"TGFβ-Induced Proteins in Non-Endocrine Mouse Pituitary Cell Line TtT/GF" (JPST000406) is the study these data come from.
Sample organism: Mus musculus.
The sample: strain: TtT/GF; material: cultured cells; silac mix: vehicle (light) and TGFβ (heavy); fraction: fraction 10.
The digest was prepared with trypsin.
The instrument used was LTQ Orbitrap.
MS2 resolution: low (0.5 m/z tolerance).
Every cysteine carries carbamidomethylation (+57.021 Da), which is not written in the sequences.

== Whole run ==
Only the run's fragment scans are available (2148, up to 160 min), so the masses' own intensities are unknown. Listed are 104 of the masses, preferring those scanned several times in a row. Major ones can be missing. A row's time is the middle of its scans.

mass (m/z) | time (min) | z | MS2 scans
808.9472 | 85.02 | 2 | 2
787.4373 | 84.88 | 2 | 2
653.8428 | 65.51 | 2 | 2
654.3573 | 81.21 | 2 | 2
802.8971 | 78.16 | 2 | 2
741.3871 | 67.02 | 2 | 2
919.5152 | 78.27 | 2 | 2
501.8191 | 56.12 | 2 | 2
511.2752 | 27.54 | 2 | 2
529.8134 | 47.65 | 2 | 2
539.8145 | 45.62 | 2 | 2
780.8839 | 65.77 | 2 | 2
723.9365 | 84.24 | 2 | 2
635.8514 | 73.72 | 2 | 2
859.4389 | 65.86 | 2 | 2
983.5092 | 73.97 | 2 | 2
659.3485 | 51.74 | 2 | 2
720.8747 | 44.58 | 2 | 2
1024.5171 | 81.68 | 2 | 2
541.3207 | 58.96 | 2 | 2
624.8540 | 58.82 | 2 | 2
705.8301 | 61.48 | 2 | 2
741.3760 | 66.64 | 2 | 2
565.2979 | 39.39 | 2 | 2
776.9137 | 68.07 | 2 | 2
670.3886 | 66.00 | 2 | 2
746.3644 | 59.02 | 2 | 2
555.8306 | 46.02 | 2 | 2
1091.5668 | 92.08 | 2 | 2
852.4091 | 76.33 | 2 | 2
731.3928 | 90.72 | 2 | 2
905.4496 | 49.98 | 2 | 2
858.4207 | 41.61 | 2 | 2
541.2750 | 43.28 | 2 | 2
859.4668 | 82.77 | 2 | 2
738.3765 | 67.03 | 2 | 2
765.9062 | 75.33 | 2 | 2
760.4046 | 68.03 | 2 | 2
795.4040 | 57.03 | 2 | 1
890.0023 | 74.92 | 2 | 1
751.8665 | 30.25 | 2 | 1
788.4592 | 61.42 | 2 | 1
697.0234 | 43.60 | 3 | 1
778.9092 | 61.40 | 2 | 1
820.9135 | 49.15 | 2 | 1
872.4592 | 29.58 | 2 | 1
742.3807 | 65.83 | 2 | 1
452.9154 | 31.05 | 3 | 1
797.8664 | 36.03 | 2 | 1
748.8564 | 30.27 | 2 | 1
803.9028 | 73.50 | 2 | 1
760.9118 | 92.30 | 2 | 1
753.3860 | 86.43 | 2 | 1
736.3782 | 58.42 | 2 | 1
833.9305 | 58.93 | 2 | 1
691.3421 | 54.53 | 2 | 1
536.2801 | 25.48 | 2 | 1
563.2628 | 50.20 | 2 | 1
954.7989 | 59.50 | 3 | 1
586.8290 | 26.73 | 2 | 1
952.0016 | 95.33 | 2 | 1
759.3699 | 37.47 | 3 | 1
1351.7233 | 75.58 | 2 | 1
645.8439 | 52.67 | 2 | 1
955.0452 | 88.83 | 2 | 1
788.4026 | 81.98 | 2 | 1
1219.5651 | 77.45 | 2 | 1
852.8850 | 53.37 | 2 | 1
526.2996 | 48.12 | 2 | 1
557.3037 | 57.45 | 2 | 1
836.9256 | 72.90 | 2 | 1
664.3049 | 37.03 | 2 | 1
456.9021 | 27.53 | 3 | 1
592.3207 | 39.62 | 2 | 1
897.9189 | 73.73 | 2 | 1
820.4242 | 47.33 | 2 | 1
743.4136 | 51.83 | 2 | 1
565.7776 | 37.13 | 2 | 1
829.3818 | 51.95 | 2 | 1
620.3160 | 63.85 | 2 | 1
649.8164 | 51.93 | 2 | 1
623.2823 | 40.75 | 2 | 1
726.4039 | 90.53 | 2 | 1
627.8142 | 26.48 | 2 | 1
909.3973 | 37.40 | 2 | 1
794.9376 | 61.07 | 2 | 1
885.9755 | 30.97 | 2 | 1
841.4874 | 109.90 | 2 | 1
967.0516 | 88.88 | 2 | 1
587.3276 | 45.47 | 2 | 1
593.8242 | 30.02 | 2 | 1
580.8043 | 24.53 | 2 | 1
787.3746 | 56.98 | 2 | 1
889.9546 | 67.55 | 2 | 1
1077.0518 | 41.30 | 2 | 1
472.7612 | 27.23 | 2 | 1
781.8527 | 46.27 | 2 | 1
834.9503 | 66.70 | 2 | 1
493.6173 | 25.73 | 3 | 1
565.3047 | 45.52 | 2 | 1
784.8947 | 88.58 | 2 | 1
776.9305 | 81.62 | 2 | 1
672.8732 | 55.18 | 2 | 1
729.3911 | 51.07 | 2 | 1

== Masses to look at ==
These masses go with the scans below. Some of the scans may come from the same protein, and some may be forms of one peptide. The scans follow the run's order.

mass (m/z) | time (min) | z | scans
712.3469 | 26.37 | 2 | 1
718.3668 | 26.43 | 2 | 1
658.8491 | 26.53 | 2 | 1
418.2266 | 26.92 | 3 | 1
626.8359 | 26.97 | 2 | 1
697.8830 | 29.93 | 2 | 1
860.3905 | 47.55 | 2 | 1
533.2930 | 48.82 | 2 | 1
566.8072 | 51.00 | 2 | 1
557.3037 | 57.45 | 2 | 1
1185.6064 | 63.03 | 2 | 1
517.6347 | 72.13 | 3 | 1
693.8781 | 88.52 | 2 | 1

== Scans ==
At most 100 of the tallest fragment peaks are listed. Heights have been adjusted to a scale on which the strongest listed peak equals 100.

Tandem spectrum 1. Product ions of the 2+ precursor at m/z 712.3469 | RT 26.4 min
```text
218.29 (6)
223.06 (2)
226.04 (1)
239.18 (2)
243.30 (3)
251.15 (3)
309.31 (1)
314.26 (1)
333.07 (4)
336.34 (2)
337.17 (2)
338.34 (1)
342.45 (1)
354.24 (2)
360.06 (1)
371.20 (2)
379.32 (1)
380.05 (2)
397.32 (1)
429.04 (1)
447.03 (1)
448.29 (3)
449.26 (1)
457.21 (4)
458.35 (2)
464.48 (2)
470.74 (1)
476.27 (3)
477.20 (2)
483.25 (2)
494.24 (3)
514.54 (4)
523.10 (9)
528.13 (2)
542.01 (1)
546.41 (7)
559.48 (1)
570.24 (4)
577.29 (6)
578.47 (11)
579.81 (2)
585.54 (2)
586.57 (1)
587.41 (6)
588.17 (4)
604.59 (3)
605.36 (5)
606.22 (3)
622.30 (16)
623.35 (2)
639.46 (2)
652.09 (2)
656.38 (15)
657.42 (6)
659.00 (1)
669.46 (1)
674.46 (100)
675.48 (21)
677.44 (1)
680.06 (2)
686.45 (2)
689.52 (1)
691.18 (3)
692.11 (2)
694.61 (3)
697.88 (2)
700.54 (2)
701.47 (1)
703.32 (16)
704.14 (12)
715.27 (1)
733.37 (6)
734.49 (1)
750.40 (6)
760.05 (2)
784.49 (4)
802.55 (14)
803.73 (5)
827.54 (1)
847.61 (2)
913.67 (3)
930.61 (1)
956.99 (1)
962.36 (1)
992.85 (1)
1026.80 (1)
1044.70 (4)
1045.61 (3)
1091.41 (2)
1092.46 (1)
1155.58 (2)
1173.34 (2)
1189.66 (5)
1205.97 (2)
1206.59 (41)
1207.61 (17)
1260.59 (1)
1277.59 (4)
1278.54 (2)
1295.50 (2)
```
Possible identities:
  SYENQKPPFDAK (near certain)
Explained peaks: y2 at 218.29 | y3 at 333.07 | y5 at 577.29 | y6 at 674.46 | y7 at 802.55 | y9 at 1044.70 | y9++ at 523.10 | y10++ at 587.41 | b2 at 251.15 | b4 at 494.24 | b5 at 622.30 | b6 at 750.40 | b7 at 847.61 | b9 at 1091.41 | b10 at 1206.59 | b11 at 1277.59 | y6-H2O at 656.38 | y7-H2O at 784.49 | y8-NH3 at 913.67 | y10-H2O at 1155.58 | y10-H2O++ at 578.47 | b4-H2O at 476.27 | b5-NH3 at 605.36 | b6-NH3 at 733.37 | b10-NH3 at 1189.66 | a2 at 223.06 | precursor-H2O++ at 703.32 | b5-NH3 M+1 at 606.22 | b5 M+1 at 623.35 | y6 M+1 at 675.48 | b6-NH3 M+1 at 734.49 | y7 M+1 at 803.73 | y9 M+1 at 1045.61 | b9 M+1 at 1092.46 | b10 M+1 at 1207.61 | b11 M+1 at 1278.54

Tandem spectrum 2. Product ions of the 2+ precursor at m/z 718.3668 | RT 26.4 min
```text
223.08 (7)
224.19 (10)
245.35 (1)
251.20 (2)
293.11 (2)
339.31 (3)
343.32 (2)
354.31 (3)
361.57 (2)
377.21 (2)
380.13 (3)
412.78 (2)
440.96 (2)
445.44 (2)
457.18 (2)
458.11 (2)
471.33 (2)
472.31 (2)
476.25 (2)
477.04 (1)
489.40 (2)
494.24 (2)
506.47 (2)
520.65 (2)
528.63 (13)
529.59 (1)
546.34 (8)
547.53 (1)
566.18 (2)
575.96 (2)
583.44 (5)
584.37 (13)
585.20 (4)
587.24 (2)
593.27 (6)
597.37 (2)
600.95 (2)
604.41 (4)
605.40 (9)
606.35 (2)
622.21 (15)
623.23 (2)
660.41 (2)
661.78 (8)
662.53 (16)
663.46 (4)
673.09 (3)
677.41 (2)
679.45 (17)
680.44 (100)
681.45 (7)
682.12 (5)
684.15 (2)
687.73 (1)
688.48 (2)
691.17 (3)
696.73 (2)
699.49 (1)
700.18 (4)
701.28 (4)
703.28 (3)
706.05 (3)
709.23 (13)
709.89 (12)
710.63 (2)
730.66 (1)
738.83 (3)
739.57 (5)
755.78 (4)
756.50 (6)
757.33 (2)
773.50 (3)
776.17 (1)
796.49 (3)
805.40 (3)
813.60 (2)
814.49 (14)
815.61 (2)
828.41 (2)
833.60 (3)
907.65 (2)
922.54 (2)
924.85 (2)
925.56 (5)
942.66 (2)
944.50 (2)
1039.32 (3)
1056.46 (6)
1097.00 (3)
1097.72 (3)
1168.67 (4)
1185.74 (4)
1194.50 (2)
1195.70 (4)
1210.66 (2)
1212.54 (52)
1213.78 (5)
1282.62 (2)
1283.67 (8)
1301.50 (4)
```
Against scan 1, this peptide measures about 12.04 Da heavier. Recurring here: that scan's b2, b4 and b5. Moved by the same mass, divided by the ion's charge: scan 1's y7 to 814.49, y9++ to 528.63.
Possible identities:
  SYENQK(+6)PPFDAK(+6) (near certain)
Explained peaks: y2 at 224.19 | y3 at 339.31 | y5 at 583.44 | y6 at 680.44 | y7 at 814.49 | y9++ at 528.63 | y10 at 1185.74 | b2 at 251.20 | b3 at 380.13 | b4 at 494.24 | b5 at 622.21 | b6 at 756.50 | b10 at 1212.54 | b11 at 1283.67 | y6-H2O at 662.53 | y7-H2O at 796.49 | y8-NH3 at 925.56 | y10-NH3 at 1168.67 | y10-H2O++ at 584.37 | b5-H2O at 604.41 | b5-NH3 at 605.40 | b10-H2O at 1194.50 | a2 at 223.08 | precursor-H2O++ at 709.23 | b5-NH3 M+1 at 606.35 | b5 M+1 at 623.23 | y6 M+1 at 681.45 | b6 M+1 at 757.33 | y7 M+1 at 815.61

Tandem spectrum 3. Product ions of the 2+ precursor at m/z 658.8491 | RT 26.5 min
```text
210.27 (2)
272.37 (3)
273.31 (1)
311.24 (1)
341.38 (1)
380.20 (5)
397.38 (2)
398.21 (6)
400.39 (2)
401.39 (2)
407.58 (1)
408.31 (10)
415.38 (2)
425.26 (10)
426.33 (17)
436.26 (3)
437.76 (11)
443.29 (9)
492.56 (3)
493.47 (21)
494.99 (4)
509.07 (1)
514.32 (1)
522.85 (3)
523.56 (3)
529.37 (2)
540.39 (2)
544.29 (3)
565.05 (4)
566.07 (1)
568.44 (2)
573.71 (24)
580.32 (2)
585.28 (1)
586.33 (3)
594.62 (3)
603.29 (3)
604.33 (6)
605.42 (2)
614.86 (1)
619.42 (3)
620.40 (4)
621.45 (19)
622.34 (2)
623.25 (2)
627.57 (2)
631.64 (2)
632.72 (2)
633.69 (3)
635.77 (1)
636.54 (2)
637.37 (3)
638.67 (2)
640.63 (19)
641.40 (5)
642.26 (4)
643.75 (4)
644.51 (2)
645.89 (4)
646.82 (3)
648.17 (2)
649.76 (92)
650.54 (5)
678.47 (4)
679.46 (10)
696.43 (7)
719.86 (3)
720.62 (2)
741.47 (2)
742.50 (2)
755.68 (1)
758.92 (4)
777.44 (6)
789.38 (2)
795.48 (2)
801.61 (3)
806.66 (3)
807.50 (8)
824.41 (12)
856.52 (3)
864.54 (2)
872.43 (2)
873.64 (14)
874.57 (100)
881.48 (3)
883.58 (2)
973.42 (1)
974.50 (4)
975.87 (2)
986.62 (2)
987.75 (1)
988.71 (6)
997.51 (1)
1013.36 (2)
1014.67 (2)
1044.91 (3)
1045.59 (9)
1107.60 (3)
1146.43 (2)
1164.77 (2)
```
Possible identities:
  GLTGNPGVQGPEGK(+6) (near certain)
Explained peaks: y4 at 436.26 | y5 at 493.47 | y6 at 621.45 | y8 at 777.44 | y9 at 874.57 | y9++ at 437.76 | y10 at 988.71 | y11 at 1045.59 | y12++ at 573.71 | b5 at 443.29 | b6 at 540.39 | b8 at 696.43 | b9 at 824.41 | b10 at 881.48 | b12 at 1107.60 | y6-H2O at 603.29 | y6-NH3 at 604.33 | y9-H2O at 856.52 | b5-H2O at 425.26 | b5-NH3 at 426.33 | b7-NH3 at 580.32 | b8-H2O at 678.47 | b8-NH3 at 679.46 | b9-NH3 at 807.50 | precursor-H2O++ at 649.76 | y6-NH3 M+1 at 605.42 | y6 M+1 at 622.34

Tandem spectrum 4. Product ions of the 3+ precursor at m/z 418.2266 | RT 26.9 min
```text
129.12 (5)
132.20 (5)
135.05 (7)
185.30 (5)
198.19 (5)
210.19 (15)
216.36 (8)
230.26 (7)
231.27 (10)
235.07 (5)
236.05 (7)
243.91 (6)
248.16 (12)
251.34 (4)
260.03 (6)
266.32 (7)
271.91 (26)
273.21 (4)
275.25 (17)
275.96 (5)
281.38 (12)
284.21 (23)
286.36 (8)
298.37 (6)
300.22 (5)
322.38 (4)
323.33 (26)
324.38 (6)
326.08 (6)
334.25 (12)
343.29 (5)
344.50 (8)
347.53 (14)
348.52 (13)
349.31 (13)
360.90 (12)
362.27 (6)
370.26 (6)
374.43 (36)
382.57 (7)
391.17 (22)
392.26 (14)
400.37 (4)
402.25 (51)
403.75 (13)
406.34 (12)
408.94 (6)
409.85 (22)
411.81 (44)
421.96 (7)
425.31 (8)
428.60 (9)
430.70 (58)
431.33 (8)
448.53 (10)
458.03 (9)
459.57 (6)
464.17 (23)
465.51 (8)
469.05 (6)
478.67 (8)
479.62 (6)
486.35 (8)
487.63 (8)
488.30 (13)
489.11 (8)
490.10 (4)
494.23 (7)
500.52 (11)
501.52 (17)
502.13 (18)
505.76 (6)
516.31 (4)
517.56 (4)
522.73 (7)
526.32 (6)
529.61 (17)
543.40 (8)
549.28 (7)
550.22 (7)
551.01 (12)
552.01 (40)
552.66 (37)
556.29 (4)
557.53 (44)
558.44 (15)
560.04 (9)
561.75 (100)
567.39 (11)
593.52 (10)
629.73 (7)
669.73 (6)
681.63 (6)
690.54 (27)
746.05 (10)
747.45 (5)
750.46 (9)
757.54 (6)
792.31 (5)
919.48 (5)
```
Possible identities:
  MK(+6)ETAEAYLGK(+6) (near certain)
Explained peaks: y2 at 210.19 | y3 at 323.33 | y4 at 486.35 | y5 at 557.53 | y7 at 757.54 | y10++ at 561.75 | b2 at 266.32 | b5 at 567.39 | b5++ at 284.21 | b10++ at 551.01 | b2-H2O at 248.16 | b5-H2O++ at 275.25 | y5 M+1 at 558.44

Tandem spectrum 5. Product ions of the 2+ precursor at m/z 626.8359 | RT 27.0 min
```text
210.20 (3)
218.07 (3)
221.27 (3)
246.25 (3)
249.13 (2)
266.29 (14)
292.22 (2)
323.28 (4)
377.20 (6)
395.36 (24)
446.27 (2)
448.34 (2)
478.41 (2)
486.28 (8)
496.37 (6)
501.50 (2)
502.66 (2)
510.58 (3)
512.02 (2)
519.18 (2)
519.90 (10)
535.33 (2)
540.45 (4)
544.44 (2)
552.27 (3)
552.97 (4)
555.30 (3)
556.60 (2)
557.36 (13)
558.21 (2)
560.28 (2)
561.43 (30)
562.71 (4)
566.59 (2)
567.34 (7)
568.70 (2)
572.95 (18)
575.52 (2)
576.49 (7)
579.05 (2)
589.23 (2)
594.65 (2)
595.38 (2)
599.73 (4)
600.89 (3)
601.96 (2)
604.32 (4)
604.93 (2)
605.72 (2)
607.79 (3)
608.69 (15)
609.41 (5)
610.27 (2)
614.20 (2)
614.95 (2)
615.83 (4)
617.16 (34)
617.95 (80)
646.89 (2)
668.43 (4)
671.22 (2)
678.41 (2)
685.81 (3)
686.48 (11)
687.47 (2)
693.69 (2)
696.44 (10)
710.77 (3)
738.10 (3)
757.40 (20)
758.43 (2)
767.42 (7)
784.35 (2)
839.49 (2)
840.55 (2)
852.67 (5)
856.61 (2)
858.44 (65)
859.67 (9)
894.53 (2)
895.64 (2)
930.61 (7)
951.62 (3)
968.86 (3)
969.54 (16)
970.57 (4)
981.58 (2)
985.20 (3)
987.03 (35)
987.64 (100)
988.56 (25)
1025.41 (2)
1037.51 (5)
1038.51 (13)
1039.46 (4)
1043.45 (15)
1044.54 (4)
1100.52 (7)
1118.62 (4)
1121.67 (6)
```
The same neutral mass as scan 4, in a different charge state and at about the same time. Shared peaks include that scan's b2, b5, y2, y3, y4, y5, y7 and y10++.
Possible identities:
  MK(+6)ETAEAYLGK(+6) (near certain)
Explained peaks: y2 at 210.20 | y3 at 323.28 | y4 at 486.28 | y5 at 557.36 | y6 at 686.48 | y7 at 757.40 | y8 at 858.44 | y9 at 987.64 | y10 at 1121.67 | y10++ at 561.43 | b2 at 266.29 | b3 at 395.36 | b4 at 496.37 | b5 at 567.34 | b6 at 696.44 | b7 at 767.42 | b8 at 930.61 | b9 at 1043.45 | b10 at 1100.52 | y9-H2O at 969.54 | b2-NH3 at 249.13 | b3-H2O at 377.20 | b4-H2O at 478.41 | b6-H2O at 678.41 | precursor-H2O++ at 617.95 | y5 M+1 at 558.21 | y6 M+1 at 687.47 | y7 M+1 at 758.43 | y9 M+1 at 988.56 | b9 M+1 at 1044.54

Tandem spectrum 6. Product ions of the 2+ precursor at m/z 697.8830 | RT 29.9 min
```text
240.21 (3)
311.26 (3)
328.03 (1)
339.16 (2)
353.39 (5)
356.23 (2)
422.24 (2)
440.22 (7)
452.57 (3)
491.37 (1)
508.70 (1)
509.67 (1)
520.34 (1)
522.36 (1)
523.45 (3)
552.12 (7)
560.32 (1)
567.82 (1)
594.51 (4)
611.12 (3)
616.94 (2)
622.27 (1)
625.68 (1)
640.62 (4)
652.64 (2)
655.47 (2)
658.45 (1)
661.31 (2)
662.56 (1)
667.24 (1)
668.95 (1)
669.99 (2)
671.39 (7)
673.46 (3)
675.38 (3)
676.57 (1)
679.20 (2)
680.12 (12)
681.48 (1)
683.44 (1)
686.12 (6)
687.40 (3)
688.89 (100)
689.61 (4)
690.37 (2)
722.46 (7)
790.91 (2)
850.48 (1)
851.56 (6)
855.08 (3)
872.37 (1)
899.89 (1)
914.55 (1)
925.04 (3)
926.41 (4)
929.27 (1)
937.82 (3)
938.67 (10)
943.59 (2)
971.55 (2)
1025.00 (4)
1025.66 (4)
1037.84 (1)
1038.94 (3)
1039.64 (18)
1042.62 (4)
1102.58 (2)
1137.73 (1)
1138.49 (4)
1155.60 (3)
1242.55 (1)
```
Possible identities:
  QGGITSEQAAVISK(+6) (near certain)
Explained peaks: y2 at 240.21 | y3 at 353.39 | y4 at 452.57 | y5 at 523.45 | y6 at 594.51 | y7 at 722.46 | y8 at 851.56 | y9 at 938.67 | y10 at 1039.64 | b4 at 356.23 | b7 at 673.46 | b11 at 1042.62 | b12 at 1155.60 | b5-NH3 at 440.22 | b10-NH3 at 926.41 | b11-NH3 at 1025.66 | precursor-H2O++ at 688.89

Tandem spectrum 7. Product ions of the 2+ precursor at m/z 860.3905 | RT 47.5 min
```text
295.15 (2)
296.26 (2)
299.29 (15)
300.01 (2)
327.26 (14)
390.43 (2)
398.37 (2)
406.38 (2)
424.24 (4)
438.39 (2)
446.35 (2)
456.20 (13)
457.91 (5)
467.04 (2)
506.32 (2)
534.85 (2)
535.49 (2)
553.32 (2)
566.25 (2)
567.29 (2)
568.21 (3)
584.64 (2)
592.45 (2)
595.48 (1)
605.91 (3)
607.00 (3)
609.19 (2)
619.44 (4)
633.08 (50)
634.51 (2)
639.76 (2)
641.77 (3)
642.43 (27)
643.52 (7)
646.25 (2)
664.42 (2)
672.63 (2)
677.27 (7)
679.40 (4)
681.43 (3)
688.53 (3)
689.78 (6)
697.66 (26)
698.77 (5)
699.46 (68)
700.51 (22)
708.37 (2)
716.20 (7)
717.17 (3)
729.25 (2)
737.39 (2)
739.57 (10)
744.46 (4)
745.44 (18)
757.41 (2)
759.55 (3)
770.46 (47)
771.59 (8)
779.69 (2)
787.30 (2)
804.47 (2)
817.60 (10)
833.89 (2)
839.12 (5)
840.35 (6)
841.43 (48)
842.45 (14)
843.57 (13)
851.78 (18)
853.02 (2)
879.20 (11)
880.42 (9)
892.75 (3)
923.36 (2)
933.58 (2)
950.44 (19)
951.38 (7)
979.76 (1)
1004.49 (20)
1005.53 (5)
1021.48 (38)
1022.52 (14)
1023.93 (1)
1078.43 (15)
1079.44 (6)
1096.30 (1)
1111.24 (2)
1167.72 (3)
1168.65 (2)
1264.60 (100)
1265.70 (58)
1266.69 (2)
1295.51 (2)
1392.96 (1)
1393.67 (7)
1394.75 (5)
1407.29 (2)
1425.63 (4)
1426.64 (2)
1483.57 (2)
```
Possible identities:
  YYEPYYAAGPSYGGR(+6) (near certain)
Explained peaks: y6 at 642.43 | y7 at 699.46 | y8 at 770.46 | y9 at 841.43 | y10 at 1004.49 | y11 at 1167.72 | y12 at 1264.60 | y12++ at 633.08 | y13 at 1393.67 | y13++ at 697.66 | b2 at 327.26 | b3 at 456.20 | b5 at 716.20 | b6 at 879.20 | b7 at 950.44 | b8 at 1021.48 | b9 at 1078.43 | b12 at 1425.63 | y7-H2O at 681.43 | a2 at 299.29 | y6 M+1 at 643.52 | y7 M+1 at 700.51 | b5 M+1 at 717.17 | y8 M+1 at 771.59 | y9 M+1 at 842.45 | b7 M+1 at 951.38 | y10 M+1 at 1005.53 | b8 M+1 at 1022.52 | b9 M+1 at 1079.44 | y11 M+1 at 1168.65 | y12 M+1 at 1265.70 | y13 M+1 at 1394.75 | b12 M+1 at 1426.64

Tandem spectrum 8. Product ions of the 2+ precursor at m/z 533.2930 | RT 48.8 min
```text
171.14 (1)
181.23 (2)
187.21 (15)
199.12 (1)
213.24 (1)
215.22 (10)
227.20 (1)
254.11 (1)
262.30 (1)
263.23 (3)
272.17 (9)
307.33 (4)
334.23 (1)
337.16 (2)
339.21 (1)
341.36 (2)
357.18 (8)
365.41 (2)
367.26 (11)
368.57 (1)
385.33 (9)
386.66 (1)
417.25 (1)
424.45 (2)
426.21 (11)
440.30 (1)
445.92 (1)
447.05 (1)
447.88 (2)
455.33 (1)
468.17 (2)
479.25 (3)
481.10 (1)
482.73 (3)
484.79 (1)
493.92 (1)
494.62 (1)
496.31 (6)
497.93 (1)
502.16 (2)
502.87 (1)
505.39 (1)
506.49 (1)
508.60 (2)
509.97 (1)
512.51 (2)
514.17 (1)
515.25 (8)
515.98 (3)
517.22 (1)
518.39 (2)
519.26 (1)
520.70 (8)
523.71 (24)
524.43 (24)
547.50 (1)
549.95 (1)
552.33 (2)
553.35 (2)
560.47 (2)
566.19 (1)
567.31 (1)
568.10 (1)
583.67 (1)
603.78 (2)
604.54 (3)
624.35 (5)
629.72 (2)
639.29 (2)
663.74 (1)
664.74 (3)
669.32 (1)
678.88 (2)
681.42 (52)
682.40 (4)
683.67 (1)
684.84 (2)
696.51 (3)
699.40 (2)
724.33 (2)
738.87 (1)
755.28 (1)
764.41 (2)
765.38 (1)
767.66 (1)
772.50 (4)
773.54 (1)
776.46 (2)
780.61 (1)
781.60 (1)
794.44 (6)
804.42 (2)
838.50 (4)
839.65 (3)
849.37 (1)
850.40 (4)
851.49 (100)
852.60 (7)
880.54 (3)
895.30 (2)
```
Possible identities:
  TLGLGQEWR(+6) (near certain)
Explained peaks: y2 at 367.26 | y3 at 496.31 | y4 at 624.35 | y5 at 681.42 | y6 at 794.44 | y7 at 851.49 | y7++ at 426.21 | b2 at 215.22 | b3 at 272.17 | b4 at 385.33 | y3-NH3 at 479.25 | y6-H2O at 776.46 | b6-NH3 at 553.35 | a2 at 187.21 | precursor-H2O++ at 524.43 | y7 M+1 at 852.60

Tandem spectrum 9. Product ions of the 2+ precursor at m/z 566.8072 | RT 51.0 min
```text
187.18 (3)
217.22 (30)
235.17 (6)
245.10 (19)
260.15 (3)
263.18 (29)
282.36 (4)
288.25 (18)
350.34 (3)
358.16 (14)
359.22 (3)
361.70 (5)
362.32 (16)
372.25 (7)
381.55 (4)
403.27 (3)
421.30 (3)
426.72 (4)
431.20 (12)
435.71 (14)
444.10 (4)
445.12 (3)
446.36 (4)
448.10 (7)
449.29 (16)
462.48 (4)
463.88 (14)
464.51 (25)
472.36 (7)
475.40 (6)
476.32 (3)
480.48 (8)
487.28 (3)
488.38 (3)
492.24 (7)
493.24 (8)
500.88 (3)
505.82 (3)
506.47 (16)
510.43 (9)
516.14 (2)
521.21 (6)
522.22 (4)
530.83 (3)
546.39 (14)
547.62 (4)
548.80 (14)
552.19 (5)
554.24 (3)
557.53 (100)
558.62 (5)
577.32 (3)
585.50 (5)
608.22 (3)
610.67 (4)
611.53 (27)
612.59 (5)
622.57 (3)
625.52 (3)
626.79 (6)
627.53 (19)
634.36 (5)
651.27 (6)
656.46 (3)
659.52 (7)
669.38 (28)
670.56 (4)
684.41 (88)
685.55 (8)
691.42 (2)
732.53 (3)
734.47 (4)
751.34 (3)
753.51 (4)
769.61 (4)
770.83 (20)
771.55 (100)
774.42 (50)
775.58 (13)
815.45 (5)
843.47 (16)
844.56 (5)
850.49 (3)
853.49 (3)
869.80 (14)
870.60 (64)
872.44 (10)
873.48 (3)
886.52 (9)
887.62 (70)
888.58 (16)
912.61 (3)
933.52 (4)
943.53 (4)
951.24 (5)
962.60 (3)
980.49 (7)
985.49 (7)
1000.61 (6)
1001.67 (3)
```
Possible identities:
  FDVSGYPTIK(+6) (toss-up)
  FDVSGYPTLK(+6) (toss-up)
The I/L forms fit the peaks equally well.
Explained peaks under the best match: y4 at 464.51 | y5 at 627.53 | y6 at 684.41 | y7 at 771.55 | y8 at 870.60 | b2 at 263.18 | b3 at 362.32 | b4 at 449.29 | b5 at 506.47 | b6 at 669.38 | b9 at 980.49 | y3-NH3 at 350.34 | y4-H2O at 446.36 | y7-H2O at 753.51 | b2-H2O at 245.10 | b4-H2O at 431.20 | b6-H2O at 651.27 | b9-H2O at 962.60 | a2 at 235.17 | a4 at 421.30 | precursor-H2O++ at 557.53 | b6 M+1 at 670.56 | y6 M+1 at 685.55

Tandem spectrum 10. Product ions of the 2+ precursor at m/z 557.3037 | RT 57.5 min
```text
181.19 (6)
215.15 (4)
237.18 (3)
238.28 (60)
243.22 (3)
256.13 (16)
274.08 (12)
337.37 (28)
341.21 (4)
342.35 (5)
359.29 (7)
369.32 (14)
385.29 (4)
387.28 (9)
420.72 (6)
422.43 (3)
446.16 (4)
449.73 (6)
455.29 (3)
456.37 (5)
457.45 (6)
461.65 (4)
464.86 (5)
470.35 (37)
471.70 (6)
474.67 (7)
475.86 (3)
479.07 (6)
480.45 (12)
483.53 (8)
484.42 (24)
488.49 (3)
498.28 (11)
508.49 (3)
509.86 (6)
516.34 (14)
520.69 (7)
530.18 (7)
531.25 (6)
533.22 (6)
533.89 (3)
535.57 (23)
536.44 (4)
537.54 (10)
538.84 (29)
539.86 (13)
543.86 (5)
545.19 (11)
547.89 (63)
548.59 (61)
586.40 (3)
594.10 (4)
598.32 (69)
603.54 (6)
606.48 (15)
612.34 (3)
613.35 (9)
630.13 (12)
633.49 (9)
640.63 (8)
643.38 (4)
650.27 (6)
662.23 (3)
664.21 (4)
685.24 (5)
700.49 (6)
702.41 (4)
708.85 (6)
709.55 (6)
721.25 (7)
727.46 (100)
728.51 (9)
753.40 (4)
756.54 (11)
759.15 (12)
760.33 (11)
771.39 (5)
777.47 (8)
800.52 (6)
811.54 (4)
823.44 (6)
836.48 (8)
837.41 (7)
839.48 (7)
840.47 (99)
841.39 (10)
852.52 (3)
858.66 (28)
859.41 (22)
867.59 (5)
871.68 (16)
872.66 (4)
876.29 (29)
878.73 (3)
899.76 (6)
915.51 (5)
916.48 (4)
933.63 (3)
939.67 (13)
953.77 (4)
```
Possible identities:
  SSVLENFVGR(+6) (near certain)
Explained peaks: y1 at 181.19 | y2 at 238.28 | y3 at 337.37 | y4 at 484.42 | y5 at 598.32 | y6 at 727.46 | y7 at 840.47 | y8 at 939.67 | y8++ at 470.35 | b3 at 274.08 | b4 at 387.28 | b5 at 516.34 | b7 at 777.47 | b9 at 933.63 | b3-H2O at 256.13 | b4-H2O at 369.32 | b5-H2O at 498.28 | b6-H2O at 612.34 | b6-NH3 at 613.35 | b9-H2O at 915.51 | a4 at 359.29 | precursor-H2O++ at 547.89 | y6 M+1 at 728.51 | y7 M+1 at 841.39

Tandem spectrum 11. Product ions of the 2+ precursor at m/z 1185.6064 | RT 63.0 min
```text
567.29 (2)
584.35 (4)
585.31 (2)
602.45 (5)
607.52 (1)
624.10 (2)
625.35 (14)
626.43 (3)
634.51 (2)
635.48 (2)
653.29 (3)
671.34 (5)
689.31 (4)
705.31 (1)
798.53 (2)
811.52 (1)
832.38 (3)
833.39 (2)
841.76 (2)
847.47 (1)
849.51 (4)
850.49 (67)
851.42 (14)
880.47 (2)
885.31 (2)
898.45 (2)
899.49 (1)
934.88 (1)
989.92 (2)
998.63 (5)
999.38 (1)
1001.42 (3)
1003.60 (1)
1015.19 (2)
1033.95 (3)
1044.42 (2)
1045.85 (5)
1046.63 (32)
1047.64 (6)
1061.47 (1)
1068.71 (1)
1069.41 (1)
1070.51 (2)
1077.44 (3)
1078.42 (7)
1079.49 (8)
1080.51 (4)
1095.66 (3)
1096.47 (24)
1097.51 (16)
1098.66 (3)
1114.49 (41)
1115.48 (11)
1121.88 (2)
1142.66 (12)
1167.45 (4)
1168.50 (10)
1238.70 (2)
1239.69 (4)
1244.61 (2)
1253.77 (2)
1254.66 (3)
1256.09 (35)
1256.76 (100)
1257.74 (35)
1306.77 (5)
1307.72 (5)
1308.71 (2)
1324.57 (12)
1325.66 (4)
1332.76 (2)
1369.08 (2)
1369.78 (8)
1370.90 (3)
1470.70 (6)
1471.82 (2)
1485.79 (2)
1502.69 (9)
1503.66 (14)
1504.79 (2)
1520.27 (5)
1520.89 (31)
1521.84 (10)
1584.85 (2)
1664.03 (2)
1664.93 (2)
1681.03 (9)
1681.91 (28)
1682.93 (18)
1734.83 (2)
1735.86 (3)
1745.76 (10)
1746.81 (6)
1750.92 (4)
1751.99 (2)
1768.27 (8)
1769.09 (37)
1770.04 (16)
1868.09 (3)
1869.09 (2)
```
Possible identities:
  SESAQVSPNTIPLPVPQPNTCK(+6) (near certain)
Explained peaks: y5 at 625.35 | y7 at 850.49 | y9 at 1046.63 | y11 at 1256.76 | y12 at 1369.78 | y15 at 1681.91 | y16 at 1769.09 | y17 at 1868.09 | y18++ at 998.63 | b6 at 602.45 | b7 at 689.31 | b10 at 1001.42 | b11 at 1114.49 | b13 at 1324.57 | b15 at 1520.89 | b17 at 1745.76 | y11-NH3 at 1239.69 | y16-H2O at 1750.92 | b6-H2O at 584.35 | b7-H2O at 671.34 | b11-H2O at 1096.47 | b13-H2O at 1306.77 | b13-NH3 at 1307.72 | b15-H2O at 1502.69 | y5 M+1 at 626.43 | y7 M+1 at 851.42 | y9 M+1 at 1047.64 | b11-H2O M+1 at 1097.51 | b11 M+1 at 1115.48 | y11 M+1 at 1257.74 | b13-NH3 M+1 at 1308.71 | b13 M+1 at 1325.66 | y12 M+1 at 1370.90 | b15 M+1 at 1521.84 | y15 M+1 at 1682.93 | b17 M+1 at 1746.81 | y16 M+1 at 1770.04 | y17 M+1 at 1869.09

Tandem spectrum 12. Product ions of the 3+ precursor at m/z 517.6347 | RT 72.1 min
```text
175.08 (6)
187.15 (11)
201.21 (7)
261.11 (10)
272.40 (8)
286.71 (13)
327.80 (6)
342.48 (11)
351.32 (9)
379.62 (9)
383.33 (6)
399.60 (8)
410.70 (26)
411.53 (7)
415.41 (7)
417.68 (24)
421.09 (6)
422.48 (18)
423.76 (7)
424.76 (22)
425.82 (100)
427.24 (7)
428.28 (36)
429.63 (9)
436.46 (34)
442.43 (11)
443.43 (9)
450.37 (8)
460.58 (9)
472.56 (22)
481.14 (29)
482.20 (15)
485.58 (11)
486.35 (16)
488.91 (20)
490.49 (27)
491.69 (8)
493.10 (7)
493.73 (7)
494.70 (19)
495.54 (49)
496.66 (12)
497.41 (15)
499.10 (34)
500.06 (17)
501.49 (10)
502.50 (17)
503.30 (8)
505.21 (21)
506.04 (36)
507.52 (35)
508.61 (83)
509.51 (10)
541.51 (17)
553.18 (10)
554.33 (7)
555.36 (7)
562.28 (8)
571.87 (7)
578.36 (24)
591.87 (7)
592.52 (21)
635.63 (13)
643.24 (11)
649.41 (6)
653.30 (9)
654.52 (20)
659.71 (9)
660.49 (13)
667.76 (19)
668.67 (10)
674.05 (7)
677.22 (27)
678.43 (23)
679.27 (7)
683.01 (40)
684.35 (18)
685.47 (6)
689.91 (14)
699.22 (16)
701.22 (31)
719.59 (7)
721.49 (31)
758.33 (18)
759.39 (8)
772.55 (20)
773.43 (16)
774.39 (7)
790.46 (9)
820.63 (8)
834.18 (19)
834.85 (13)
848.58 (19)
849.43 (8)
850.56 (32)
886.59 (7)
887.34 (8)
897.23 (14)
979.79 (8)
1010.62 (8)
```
Possible identities:
  SVGNTIEPVILFQK(+6) (likely)
Explained peaks: y3 at 428.28 | y4 at 541.51 | y5++ at 327.80 | y7 at 850.56 | y7++ at 425.82 | y8 at 979.79 | y8++ at 490.49 | y12++ at 683.01 | b2 at 187.15 | b7 at 701.22 | b7++ at 351.32 | b10 at 1010.62 | b10++ at 506.04 | b11++ at 562.28 | y5 or y11++ at 654.52

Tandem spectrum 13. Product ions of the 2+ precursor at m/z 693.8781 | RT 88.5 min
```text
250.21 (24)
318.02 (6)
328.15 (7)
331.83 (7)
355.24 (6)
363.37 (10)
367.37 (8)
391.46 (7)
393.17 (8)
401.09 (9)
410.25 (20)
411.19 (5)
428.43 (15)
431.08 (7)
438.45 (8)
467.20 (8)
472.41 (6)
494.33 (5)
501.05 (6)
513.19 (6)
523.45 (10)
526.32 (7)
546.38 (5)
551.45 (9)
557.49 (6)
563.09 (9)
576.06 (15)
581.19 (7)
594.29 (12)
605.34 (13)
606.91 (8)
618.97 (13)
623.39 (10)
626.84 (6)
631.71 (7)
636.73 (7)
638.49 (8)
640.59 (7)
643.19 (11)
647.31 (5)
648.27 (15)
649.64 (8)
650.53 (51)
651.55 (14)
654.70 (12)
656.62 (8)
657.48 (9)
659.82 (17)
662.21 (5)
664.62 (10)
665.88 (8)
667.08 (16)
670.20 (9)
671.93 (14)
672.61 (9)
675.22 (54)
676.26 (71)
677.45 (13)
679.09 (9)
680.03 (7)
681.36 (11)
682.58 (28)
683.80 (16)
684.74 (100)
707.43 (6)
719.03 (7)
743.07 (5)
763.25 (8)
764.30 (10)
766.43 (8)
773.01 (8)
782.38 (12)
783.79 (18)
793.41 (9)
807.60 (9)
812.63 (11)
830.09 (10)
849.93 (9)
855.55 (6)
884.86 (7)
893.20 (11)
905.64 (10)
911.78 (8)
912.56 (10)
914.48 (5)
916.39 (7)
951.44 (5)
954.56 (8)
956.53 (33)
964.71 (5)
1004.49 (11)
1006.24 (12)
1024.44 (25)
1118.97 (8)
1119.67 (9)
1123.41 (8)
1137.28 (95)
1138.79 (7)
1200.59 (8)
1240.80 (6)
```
Possible identities:
  SVMLYVAEMIPK(+6) (near certain)
Explained peaks: y2 at 250.21 | y3 at 363.37 | y4 at 494.33 | y5 at 623.39 | y7 at 793.41 | y8 at 956.53 | y10 at 1200.59 | y11++ at 650.53 | b3 at 318.02 | b5 at 594.29 | b7 at 764.30 | b9 at 1024.44 | y5-H2O at 605.34 | precursor-H2O++ at 684.74

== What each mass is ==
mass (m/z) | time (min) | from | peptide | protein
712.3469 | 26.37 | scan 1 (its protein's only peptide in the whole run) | SYENQKPPFDAK | Por (rests on one peptide)
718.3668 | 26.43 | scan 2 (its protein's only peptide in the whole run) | SYENQK(+6)PPFDAK(+6) | Por (rests on one peptide)
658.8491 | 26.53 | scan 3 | GLTGNPGVQGPEGK(+6) | Col5a2
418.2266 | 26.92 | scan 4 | MK(+6)ETAEAYLGK(+6) | Hspa5
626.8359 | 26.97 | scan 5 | MK(+6)ETAEAYLGK(+6) | Hspa5
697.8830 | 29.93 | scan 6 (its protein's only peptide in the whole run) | QGGITSEQAAVISK(+6) | Commd1 (rests on one peptide)
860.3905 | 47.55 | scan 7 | YYEPYYAAGPSYGGR(+6) | Lpp
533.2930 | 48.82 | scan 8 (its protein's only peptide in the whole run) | TLGLGQEWR(+6) | Plod3 (rests on one peptide)
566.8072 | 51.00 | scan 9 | FDVSGYPTIK(+6) (I or L uncertain) | Pdia4
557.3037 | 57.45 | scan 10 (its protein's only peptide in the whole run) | SSVLENFVGR(+6) | Dnm1 (or a close relative) (rests on one peptide)
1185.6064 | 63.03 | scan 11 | SESAQVSPNTIPLPVPQPNTCK(+6) | Fbln2
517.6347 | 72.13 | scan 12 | SVGNTIEPVILFQK(+6) (uncertain) | Map1b, if the peptide is right
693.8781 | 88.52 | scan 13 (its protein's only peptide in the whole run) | SVMLYVAEMIPK(+6) | Srp19 (rests on one peptide)